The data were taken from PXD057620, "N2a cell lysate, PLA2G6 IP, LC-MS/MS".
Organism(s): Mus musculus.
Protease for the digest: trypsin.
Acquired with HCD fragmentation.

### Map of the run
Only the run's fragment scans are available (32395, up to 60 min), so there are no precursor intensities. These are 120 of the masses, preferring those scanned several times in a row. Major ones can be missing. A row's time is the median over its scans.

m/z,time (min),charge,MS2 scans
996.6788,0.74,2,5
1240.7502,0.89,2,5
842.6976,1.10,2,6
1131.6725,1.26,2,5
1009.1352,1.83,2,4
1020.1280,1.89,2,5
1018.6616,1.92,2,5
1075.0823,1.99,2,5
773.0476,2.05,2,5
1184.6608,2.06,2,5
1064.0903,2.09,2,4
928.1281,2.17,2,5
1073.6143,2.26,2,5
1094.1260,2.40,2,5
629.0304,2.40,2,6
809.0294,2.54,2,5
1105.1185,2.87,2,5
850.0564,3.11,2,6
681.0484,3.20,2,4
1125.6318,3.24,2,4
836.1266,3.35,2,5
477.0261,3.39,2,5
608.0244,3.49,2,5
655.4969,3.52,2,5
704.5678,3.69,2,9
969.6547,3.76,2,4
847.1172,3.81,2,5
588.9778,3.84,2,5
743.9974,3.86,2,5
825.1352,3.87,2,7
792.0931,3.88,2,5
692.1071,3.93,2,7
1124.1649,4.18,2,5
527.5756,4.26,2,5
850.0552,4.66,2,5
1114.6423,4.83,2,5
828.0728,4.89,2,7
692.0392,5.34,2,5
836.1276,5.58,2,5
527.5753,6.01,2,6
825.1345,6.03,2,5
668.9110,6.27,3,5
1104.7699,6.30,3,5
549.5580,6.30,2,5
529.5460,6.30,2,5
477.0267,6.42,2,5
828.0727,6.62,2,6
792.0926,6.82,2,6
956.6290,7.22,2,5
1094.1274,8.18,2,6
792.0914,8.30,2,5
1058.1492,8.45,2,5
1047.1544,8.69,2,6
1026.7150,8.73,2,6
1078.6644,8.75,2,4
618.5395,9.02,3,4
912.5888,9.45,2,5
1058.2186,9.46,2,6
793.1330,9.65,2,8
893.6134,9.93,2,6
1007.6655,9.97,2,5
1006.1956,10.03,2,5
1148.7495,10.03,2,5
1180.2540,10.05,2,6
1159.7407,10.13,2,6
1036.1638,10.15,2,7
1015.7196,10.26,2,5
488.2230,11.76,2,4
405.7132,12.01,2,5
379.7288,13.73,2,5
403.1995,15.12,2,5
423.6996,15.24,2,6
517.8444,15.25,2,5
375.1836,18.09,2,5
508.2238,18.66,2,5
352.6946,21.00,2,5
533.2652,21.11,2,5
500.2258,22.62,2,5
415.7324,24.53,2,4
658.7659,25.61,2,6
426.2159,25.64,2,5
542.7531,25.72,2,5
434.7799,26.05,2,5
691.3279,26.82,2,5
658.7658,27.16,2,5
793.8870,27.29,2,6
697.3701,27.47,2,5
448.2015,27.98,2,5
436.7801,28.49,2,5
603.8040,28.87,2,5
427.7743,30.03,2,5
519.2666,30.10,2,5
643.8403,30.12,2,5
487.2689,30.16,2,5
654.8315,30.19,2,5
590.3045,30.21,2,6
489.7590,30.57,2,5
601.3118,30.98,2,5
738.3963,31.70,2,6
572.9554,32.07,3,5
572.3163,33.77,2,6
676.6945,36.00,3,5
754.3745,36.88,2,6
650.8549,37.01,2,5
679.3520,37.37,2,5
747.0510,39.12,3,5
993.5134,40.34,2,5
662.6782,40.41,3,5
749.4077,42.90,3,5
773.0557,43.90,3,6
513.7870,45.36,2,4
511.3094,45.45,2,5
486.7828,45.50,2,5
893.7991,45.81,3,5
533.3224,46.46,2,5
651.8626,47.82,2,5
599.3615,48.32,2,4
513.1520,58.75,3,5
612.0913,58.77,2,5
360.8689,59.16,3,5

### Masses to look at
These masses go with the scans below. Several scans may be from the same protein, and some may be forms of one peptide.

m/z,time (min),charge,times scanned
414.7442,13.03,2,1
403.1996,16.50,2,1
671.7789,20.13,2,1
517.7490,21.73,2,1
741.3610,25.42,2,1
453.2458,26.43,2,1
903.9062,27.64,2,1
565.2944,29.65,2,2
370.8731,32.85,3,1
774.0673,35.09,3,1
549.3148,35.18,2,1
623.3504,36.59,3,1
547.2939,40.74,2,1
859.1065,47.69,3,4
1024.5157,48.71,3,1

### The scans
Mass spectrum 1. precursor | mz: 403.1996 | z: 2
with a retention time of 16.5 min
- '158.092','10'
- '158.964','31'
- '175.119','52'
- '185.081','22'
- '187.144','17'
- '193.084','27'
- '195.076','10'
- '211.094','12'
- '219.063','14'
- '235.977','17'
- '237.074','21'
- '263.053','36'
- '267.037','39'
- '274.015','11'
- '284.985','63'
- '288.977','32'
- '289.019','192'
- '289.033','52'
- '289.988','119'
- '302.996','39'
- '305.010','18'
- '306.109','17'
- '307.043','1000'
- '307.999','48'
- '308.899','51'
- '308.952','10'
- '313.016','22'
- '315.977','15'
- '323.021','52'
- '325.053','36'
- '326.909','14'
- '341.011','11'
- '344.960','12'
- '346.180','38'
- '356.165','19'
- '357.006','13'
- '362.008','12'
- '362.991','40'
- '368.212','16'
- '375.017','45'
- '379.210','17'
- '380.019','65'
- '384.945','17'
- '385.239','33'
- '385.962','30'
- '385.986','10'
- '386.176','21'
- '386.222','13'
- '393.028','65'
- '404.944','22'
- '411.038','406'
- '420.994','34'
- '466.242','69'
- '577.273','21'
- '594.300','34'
Peak annotations:
  175.119 y1
  379.210 y3
  466.242 y4
  594.300 y5
  346.180 y6++
  158.092 y1-NH3
  577.273 y5-NH3
  195.076 b2-NH3
Ranking:
1. NPQSGFR (confidence 90%)
Source protein: 85/88 kDa calcium-independent phospholipase A2 (Pla2g6, P97819)

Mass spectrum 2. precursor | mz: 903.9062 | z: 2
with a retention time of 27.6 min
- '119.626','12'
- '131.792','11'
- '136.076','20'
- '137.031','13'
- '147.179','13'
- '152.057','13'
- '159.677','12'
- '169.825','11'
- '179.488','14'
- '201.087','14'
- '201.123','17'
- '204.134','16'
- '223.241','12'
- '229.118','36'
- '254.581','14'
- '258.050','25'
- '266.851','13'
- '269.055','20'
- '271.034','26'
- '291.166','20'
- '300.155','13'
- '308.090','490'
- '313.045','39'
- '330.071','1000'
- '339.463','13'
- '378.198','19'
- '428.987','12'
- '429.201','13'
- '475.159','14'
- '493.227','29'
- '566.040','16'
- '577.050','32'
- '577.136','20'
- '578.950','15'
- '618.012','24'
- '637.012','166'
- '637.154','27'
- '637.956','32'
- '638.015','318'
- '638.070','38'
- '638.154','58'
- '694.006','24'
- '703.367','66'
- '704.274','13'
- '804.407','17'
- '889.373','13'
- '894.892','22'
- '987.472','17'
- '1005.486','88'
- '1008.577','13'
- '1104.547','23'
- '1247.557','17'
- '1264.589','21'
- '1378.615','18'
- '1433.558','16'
Peak annotations:
  204.134 y2
  291.166 y3
  378.198 y4
  493.227 y5
  703.367 y7
  804.407 y8
  1005.486 y10
  1104.547 y11
  1264.589 y12
  1378.615 y13
  229.118 b2
  300.155 b3
  429.201 b4
  889.373 b8
  987.472 y10-H2O
  1247.557 y12-NH3
  201.123 a2
  894.892 precursor-H2O++
Ranking:
1. DLAENC[Carbamidomethyl]VSNTPIDSSGK (confidence 90%)
Source protein: Signal-induced proliferation-associated 1-like protein 3 (Sipa1l3, G3X9J0)

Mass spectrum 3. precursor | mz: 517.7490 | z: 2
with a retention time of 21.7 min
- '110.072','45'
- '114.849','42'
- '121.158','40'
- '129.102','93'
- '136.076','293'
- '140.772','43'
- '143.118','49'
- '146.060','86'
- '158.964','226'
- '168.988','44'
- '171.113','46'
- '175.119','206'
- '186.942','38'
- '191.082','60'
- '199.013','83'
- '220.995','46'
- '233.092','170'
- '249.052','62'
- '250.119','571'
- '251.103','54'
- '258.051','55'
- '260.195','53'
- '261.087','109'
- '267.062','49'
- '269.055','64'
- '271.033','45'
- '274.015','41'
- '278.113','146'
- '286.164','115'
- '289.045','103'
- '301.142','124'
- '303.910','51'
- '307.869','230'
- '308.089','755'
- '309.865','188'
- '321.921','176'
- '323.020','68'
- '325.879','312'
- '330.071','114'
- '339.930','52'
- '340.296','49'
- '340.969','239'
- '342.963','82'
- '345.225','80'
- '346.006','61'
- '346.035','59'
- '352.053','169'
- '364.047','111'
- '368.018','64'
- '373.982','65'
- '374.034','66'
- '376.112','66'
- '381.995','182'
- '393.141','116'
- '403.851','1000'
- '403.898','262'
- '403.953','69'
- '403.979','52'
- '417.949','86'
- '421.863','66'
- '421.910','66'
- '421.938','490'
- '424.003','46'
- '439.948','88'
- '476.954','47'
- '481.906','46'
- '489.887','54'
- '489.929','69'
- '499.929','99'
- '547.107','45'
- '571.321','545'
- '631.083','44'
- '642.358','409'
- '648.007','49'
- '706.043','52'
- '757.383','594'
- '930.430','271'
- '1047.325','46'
Peak annotations:
  175.119 y1
  345.225 y3
  571.321 y5
  286.164 y5++
  642.358 y6
  757.383 y7
  278.113 b2
  393.141 b3
  261.087 b2-NH3
  376.112 b3-NH3
  250.119 a2
  136.076 Y immonium
Ranking:
1. NYDAPEAVR (confidence 98%)
Source protein: 85/88 kDa calcium-independent phospholipase A2 (Pla2g6, P97819)

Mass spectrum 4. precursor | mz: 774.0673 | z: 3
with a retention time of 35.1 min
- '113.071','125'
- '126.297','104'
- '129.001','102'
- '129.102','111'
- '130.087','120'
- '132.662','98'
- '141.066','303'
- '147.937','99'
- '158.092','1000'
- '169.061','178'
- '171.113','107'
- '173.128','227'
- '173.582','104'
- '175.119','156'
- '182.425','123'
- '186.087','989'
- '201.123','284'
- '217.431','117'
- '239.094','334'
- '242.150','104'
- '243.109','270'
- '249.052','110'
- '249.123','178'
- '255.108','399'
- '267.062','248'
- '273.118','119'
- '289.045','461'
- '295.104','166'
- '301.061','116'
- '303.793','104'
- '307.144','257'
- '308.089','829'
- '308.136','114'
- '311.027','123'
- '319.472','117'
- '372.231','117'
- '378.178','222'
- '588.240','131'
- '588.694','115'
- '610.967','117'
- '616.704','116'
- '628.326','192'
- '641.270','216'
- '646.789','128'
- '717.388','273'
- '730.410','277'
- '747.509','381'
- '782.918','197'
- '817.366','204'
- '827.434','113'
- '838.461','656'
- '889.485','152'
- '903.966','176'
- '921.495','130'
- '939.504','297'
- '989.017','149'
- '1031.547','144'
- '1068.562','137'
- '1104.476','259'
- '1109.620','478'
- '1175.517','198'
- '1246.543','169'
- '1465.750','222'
Peak annotations:
  307.144 y2
  378.178 y3
  628.326 y5
  838.461 y7
  939.504 y8
  1109.620 y10
  1465.750 y13
  782.918 y14++
  903.966 y16++
  989.017 y18++
  186.087 b2
  273.118 b3
  129.102 y1-H2O
  130.087 y1-NH3
  921.495 y8-H2O
  169.061 b2-NH3
  255.108 b3-H2O
  158.092 a2
  171.113 int GL
  242.150 int AGL
  243.109 int NQ
Ranking:
1. NASAGLNQVNNQGLTPLHLAC[Carbamidomethyl]K (confidence 99%)
Source protein: 85/88 kDa calcium-independent phospholipase A2 (Pla2g6, P97819)

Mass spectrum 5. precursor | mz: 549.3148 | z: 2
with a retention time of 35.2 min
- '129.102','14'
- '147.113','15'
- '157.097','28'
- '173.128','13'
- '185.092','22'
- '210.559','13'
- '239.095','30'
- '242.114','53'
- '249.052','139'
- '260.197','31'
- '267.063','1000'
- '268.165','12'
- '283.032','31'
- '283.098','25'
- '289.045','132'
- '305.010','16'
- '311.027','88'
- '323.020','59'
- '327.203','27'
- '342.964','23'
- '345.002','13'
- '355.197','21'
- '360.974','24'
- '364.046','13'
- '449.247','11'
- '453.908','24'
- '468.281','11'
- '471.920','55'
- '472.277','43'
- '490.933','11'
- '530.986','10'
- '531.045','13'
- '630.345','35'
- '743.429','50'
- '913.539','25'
Peak annotations:
  147.113 y1
  260.197 y2
  472.277 y4
  630.345 y6
  743.429 y7
  913.539 y9
  185.092 b2
  242.114 b3
  355.197 b4
  468.281 b5
  129.102 y1-H2O
  157.097 a2
  327.203 a4
Ranking:
1. SPGLLGTPDLK (confidence 99%)
Source protein: Myosin phosphatase Rho-interacting protein (Mprip, P97434)

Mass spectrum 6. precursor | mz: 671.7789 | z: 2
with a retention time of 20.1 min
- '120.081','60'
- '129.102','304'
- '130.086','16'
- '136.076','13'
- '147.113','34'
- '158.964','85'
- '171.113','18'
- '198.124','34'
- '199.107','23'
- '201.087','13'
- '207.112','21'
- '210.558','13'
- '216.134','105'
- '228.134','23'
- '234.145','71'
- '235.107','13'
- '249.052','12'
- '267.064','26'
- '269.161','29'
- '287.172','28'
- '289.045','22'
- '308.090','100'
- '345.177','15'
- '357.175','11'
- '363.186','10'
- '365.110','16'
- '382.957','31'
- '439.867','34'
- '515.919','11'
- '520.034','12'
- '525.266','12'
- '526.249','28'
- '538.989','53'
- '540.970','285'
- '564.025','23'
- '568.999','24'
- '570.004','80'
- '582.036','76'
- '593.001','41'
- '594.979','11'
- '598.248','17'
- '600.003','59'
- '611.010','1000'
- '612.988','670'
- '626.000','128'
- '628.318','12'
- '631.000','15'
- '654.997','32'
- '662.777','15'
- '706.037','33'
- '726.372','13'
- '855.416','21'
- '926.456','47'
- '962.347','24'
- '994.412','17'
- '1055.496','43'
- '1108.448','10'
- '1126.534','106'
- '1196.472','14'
Peak annotations:
  147.113 y1
  234.145 y2
  994.412 y9
  1108.448 y10
  598.248 y11++
  235.107 b2
  962.347 b9
  129.102 y1-H2O
  130.086 y1-NH3
  216.134 y2-H2O
  207.112 a2
  662.777 precursor-H2O++
  120.081 F immonium
Ranking:
1. FSNSSSSNEFSK, carrying a sodium ion in place of a proton (+21.982 Da) at an undetermined site (confidence 40%)
Source protein: Filaggrin-2 (FLG2, Q5D862, Homo sapiens), a common contaminant, if the peptide is right

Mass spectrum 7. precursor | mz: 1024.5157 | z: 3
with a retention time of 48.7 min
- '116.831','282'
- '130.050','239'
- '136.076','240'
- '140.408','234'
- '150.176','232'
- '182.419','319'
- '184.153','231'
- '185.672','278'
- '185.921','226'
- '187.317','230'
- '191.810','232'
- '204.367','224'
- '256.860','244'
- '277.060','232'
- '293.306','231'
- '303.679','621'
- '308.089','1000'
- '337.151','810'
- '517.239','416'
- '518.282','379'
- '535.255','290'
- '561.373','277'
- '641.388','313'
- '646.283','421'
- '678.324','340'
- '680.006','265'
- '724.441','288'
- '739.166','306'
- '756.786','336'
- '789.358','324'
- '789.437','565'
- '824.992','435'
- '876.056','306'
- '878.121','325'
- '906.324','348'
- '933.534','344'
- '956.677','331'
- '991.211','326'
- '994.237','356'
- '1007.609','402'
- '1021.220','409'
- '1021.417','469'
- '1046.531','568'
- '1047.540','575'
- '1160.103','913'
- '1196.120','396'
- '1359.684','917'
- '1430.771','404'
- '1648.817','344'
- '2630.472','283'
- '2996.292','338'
Peak annotations:
  518.282 y4
  789.437 y7
  1046.531 y9
  1430.771 y13
  678.324 b13++
  337.151 b3-H2O
  535.255 b5-H2O
  1047.540 y9 isotope
Ranking:
1. EPQPTEAPGPDHVDAVSALLEQTAVELEK as its M+1 isotope (confidence 60%)
Source protein: Protein KIBRA (Wwc1, Q5SXA9), if the peptide is right

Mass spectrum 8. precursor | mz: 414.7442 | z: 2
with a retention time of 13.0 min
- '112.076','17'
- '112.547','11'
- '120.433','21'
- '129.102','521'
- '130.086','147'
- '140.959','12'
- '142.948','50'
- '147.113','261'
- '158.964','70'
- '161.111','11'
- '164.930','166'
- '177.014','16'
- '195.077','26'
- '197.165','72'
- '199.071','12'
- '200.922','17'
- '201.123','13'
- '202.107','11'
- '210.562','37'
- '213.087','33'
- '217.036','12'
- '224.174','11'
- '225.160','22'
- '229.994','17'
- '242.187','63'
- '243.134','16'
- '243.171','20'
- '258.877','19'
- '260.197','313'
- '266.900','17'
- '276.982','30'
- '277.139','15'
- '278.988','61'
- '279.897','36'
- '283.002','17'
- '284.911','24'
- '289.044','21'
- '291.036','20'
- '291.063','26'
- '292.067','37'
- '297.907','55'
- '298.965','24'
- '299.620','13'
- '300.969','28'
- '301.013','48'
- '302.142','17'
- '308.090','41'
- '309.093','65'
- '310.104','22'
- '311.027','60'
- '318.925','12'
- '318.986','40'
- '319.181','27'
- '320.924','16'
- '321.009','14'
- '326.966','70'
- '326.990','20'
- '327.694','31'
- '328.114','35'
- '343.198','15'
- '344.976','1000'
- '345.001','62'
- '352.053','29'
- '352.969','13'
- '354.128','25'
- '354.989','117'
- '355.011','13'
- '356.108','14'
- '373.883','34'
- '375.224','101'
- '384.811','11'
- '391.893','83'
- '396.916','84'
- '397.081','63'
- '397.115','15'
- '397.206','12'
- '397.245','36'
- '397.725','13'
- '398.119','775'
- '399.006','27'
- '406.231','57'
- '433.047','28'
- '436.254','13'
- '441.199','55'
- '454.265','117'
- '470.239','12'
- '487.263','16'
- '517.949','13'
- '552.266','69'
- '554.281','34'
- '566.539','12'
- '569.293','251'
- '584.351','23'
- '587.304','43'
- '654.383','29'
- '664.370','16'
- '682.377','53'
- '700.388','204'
Peak annotations:
  147.113 y1
  260.197 y2
  375.224 y3
  587.304 y5
  700.388 y6
  242.187 b2
  454.265 b4
  569.293 b5
  682.377 b6
  129.102 y1-H2O
  130.086 y1-NH3
  243.171 y2-NH3
  224.174 b2-H2O
  225.160 b2-NH3
  436.254 b4-H2O
  552.266 b5-NH3
  664.370 b6-H2O
  654.383 a6
  406.231 precursor-NH3++
  328.114 int DPD
  441.199 int LDPD
Ranking:
1. KLDPDLK (confidence 95%)
Source protein: LINE-1 retrotransposable element ORF1 protein (C6EQK4)

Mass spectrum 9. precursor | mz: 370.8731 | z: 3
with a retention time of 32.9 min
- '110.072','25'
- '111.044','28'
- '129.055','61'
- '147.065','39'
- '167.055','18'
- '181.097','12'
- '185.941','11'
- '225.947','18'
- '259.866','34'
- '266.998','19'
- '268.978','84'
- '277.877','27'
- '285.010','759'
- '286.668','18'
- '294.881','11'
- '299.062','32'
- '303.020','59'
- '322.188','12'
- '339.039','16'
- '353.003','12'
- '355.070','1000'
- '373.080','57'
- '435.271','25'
Peak annotations:
  322.188 y2
  435.271 y3
  286.668 y4++
  110.072 H immonium
Ranking:
1. QPAELHLFR (confidence 90%)
Source protein: 85/88 kDa calcium-independent phospholipase A2 (Pla2g6, P97819)

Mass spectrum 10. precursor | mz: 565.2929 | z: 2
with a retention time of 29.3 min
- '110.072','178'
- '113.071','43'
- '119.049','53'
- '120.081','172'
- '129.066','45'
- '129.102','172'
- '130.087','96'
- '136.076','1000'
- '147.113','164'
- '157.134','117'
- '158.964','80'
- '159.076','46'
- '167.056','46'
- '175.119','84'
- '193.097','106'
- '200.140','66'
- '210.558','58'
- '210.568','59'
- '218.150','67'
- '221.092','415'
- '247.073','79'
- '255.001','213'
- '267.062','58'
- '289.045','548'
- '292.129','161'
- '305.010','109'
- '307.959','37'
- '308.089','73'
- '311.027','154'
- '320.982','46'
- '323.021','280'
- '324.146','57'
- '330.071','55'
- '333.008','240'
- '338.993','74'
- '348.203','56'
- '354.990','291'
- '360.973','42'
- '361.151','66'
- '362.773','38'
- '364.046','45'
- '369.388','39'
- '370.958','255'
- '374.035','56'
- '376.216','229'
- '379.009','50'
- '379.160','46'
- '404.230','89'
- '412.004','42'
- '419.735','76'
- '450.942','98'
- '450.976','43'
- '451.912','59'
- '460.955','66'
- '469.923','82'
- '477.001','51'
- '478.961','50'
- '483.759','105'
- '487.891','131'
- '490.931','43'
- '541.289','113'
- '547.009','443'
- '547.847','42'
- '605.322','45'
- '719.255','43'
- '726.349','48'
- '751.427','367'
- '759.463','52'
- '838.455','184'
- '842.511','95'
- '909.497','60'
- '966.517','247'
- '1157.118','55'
Peak annotations:
  147.113 y1
  218.150 y2
  404.230 y3
  541.289 y4
  751.427 y6
  376.216 y6++
  838.455 y7
  419.735 y7++
  909.497 y8
  966.517 y9
  483.759 y9++
  221.092 b2
  292.129 b3
  379.160 b4
  726.349 b7
  129.102 y1-H2O
  130.087 y1-NH3
  200.140 y2-H2O
  361.151 b4-H2O
  193.097 a2
  129.066 int GA
  159.076 int AS
  324.146 int HW
  348.203 int PLH
  605.322 int PLHWA
  110.072 H immonium
  136.076 Y immonium
Ranking:
1. YGASPLHWAK (confidence 99%)
Source protein: 85/88 kDa calcium-independent phospholipase A2 (Pla2g6, P97819)

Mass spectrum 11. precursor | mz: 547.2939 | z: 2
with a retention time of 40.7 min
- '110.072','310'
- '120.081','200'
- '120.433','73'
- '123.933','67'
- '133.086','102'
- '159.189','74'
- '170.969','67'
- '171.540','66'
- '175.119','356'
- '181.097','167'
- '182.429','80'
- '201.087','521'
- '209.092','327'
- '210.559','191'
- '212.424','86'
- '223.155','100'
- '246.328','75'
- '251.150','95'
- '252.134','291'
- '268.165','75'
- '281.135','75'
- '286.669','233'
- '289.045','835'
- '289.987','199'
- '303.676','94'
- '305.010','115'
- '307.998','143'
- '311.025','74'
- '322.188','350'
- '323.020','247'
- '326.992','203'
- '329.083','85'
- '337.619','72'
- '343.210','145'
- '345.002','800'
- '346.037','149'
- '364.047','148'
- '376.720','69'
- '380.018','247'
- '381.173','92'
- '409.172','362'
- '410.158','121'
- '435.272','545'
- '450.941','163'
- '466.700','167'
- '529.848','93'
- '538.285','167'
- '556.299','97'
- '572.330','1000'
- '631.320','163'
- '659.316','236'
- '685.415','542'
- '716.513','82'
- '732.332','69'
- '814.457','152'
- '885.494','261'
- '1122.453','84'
Against scan 9, this peptide measures about 17.02 Da lighter. The peaks in common include that scan's y2, y3 and y4++.
Peak annotations:
  175.119 y1
  322.188 y2
  435.272 y3
  572.330 y4
  286.669 y4++
  685.415 y5
  343.210 y5++
  814.457 y6
  885.494 y7
  209.092 b2
  409.172 b4
  659.316 b6
  181.097 a2
  252.134 a3
  631.320 a6
  538.285 precursor-H2O++
  201.087 int AE
  223.155 int LH-CO
  251.150 int LH
  110.072 H immonium
  120.081 F immonium
Ranking:
1. [Gln->pyro-Glu]-QPAELHLFR (confidence 99%)
Source protein: 85/88 kDa calcium-independent phospholipase A2 (Pla2g6, P97819)

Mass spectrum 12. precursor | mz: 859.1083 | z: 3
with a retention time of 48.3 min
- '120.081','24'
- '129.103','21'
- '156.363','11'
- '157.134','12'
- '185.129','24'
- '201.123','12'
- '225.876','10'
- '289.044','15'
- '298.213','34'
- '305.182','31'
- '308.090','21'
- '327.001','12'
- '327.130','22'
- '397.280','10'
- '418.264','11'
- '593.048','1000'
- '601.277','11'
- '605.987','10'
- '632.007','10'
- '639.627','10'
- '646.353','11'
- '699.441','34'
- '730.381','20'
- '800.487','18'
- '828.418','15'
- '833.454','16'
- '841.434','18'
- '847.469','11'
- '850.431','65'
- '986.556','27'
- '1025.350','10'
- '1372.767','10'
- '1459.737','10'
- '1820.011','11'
Peak annotations:
  305.182 y3
  418.264 y4
  699.441 y7
  800.487 y8
  986.556 y10
  1459.737 y14
  730.381 y14++
  185.129 b2
  298.213 b3
  397.280 b4
  129.103 y1-H2O
  201.123 y4-NH3++
  157.134 a2
  120.081 F immonium
Ranking:
1. ALIVFGAEVDTPNDFGETPALIASK (confidence 90%)
Source protein: 85/88 kDa calcium-independent phospholipase A2 (Pla2g6, P97819)

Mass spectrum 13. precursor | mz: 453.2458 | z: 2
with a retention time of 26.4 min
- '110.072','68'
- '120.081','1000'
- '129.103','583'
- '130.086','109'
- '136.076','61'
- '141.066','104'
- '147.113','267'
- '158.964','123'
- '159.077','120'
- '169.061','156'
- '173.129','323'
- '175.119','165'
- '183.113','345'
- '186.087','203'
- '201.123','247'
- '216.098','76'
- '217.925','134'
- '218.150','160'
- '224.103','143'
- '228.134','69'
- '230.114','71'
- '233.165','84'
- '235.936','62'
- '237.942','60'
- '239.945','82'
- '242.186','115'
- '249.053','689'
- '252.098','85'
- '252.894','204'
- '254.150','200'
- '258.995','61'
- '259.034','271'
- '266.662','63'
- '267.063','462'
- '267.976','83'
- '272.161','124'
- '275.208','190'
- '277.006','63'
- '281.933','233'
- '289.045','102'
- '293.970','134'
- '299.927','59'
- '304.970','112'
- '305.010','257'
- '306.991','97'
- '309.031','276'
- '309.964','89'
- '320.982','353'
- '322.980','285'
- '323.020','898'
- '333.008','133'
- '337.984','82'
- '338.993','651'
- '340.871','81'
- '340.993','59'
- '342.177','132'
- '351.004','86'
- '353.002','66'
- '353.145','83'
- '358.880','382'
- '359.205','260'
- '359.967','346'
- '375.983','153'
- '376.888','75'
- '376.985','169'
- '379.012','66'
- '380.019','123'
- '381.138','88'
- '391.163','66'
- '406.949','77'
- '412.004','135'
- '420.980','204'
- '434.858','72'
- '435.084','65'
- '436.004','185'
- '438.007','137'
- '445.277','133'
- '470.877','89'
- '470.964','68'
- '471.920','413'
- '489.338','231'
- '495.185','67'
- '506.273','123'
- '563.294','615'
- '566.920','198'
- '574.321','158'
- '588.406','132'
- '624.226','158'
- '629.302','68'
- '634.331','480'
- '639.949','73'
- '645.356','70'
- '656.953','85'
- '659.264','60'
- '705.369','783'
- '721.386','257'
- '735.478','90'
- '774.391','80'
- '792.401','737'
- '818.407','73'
Peak annotations:
  175.119 y1
  359.205 y3
  506.273 y4
  563.294 y5
  634.331 y6
  705.369 y7
  792.401 y8
  201.123 b2
  272.161 b3
  342.177 y3-NH3
  774.391 y8-H2O
  183.113 b2-H2O
  254.150 b3-H2O
  173.129 a2
  230.114 int SAA
  120.081 F immonium
Ranking:
1. ISAAGFPSR (confidence 99%)
Source protein: Unconventional myosin-Va (Myo5a, Q99104)

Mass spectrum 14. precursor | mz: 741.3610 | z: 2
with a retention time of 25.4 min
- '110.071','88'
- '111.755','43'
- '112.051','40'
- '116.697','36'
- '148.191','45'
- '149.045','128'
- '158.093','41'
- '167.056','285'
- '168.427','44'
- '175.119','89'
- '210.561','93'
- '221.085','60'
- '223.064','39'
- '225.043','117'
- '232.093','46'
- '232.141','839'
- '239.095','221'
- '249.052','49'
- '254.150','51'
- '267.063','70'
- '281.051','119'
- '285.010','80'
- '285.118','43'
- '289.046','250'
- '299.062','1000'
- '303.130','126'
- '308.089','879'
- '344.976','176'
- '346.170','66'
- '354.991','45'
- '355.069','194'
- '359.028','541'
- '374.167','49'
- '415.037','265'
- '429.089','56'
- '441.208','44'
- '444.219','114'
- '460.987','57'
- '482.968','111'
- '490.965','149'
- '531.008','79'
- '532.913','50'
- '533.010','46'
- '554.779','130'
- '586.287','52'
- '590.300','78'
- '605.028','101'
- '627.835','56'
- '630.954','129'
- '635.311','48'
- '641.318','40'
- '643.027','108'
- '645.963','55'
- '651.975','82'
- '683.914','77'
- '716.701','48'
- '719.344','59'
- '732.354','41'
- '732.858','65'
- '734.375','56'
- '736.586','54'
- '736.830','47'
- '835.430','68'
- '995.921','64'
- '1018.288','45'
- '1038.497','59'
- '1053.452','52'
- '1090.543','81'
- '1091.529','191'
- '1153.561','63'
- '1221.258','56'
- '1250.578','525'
Peak annotations:
  175.119 y1
  232.141 y2
  444.219 y4
  554.779 y9++
  590.300 y10++
  232.093 b3
  303.130 b4
  374.167 b5
  1038.497 b10
  1250.578 b12
  158.093 y1-NH3
  1090.543 y9-H2O
  1091.529 y9-NH3
  285.118 b4-H2O
  346.170 a5
  732.354 precursor-H2O++
  732.858 precursor-H2O++ isotope
Ranking:
1. SSGAAPTYFRPN[Deamidated]GR (confidence 85%)
Source protein: 85/88 kDa calcium-independent phospholipase A2 (Pla2g6, P97819)

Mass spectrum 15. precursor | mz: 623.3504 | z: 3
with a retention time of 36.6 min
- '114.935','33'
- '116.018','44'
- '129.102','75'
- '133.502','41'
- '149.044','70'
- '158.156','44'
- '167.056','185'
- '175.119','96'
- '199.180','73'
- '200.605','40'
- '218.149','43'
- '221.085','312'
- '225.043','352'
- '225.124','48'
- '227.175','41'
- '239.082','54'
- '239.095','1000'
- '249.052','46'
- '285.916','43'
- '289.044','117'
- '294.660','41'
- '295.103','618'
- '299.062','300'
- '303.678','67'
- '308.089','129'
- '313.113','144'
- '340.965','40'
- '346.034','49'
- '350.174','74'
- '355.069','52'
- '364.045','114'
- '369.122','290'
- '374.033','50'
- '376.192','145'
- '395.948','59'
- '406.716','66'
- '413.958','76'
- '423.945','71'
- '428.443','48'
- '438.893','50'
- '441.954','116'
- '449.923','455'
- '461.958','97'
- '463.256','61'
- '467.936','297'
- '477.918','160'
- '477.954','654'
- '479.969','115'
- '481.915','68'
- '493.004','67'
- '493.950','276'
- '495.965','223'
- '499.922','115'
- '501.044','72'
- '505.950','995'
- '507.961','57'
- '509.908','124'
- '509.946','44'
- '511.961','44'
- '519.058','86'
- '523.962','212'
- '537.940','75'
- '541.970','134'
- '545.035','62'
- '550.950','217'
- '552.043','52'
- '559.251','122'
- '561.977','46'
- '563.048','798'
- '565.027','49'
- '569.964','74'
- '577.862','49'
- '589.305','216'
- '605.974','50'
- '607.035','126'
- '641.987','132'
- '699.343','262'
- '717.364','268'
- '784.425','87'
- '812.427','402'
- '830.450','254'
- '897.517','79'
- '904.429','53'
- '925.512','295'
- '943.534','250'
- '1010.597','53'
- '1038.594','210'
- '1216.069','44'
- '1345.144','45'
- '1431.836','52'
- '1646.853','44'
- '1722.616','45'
Peak annotations:
  175.119 y1
  376.192 y3
  589.305 y5
  717.364 y6
  830.450 y7
  943.534 y8
  699.343 b6
  350.174 b6++
  812.427 b7
  406.716 b7++
  925.512 b8
  463.256 b8++
  1038.594 b9
  897.517 a8
  1010.597 a9
Ranking:
1. VREEGQLILLQNVSNR (confidence 99%)
Source protein: 85/88 kDa calcium-independent phospholipase A2 (Pla2g6, P97819)

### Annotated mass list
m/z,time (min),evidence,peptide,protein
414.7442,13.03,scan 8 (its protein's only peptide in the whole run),KLDPDLK,LINE-1 retrotransposable element ORF1 protein (C6EQK4) (rests on one peptide)
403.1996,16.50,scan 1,NPQSGFR,Pla2g6
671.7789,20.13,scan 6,"FSNSSSSNEFSK, carrying a sodium ion in place of a proton (+21.982 Da) at an undetermined site (only a guess)","FLG2 of Homo sapiens, a contaminant, if the peptide is right"
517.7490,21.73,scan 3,NYDAPEAVR,Pla2g6
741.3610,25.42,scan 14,SSGAAPTYFRPN[Deamidated]GR,Pla2g6
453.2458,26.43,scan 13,ISAAGFPSR,Myo5a
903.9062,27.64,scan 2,DLAENC[Carbamidomethyl]VSNTPIDSSGK,Sipa1l3
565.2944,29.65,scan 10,YGASPLHWAK,Pla2g6
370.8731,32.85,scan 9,QPAELHLFR,Pla2g6
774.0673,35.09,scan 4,NASAGLNQVNNQGLTPLHLAC[Carbamidomethyl]K,Pla2g6
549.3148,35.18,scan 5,SPGLLGTPDLK,Mprip
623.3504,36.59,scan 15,VREEGQLILLQNVSNR,Pla2g6
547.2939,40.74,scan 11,[Gln->pyro-Glu]-QPAELHLFR,Pla2g6
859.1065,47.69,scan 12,ALIVFGAEVDTPNDFGETPALIASK,Pla2g6
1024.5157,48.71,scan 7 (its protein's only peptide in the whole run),EPQPTEAPGPDHVDAVSALLEQTAVELEK as its M+1 isotope (uncertain),"Wwc1, if the peptide is right (rests on one peptide)"

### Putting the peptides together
- Scans 1, 3, 4, 9, 10, 11, 12, 14 and 15: 8 peptides of 85/88 kDa calcium-independent phospholipase A2 (Pla2g6, P97819). These scans cover residues 38-53, 64-70, 208-229, 286-295, 368-392, 593-610 and 637-650 of its 807 residues.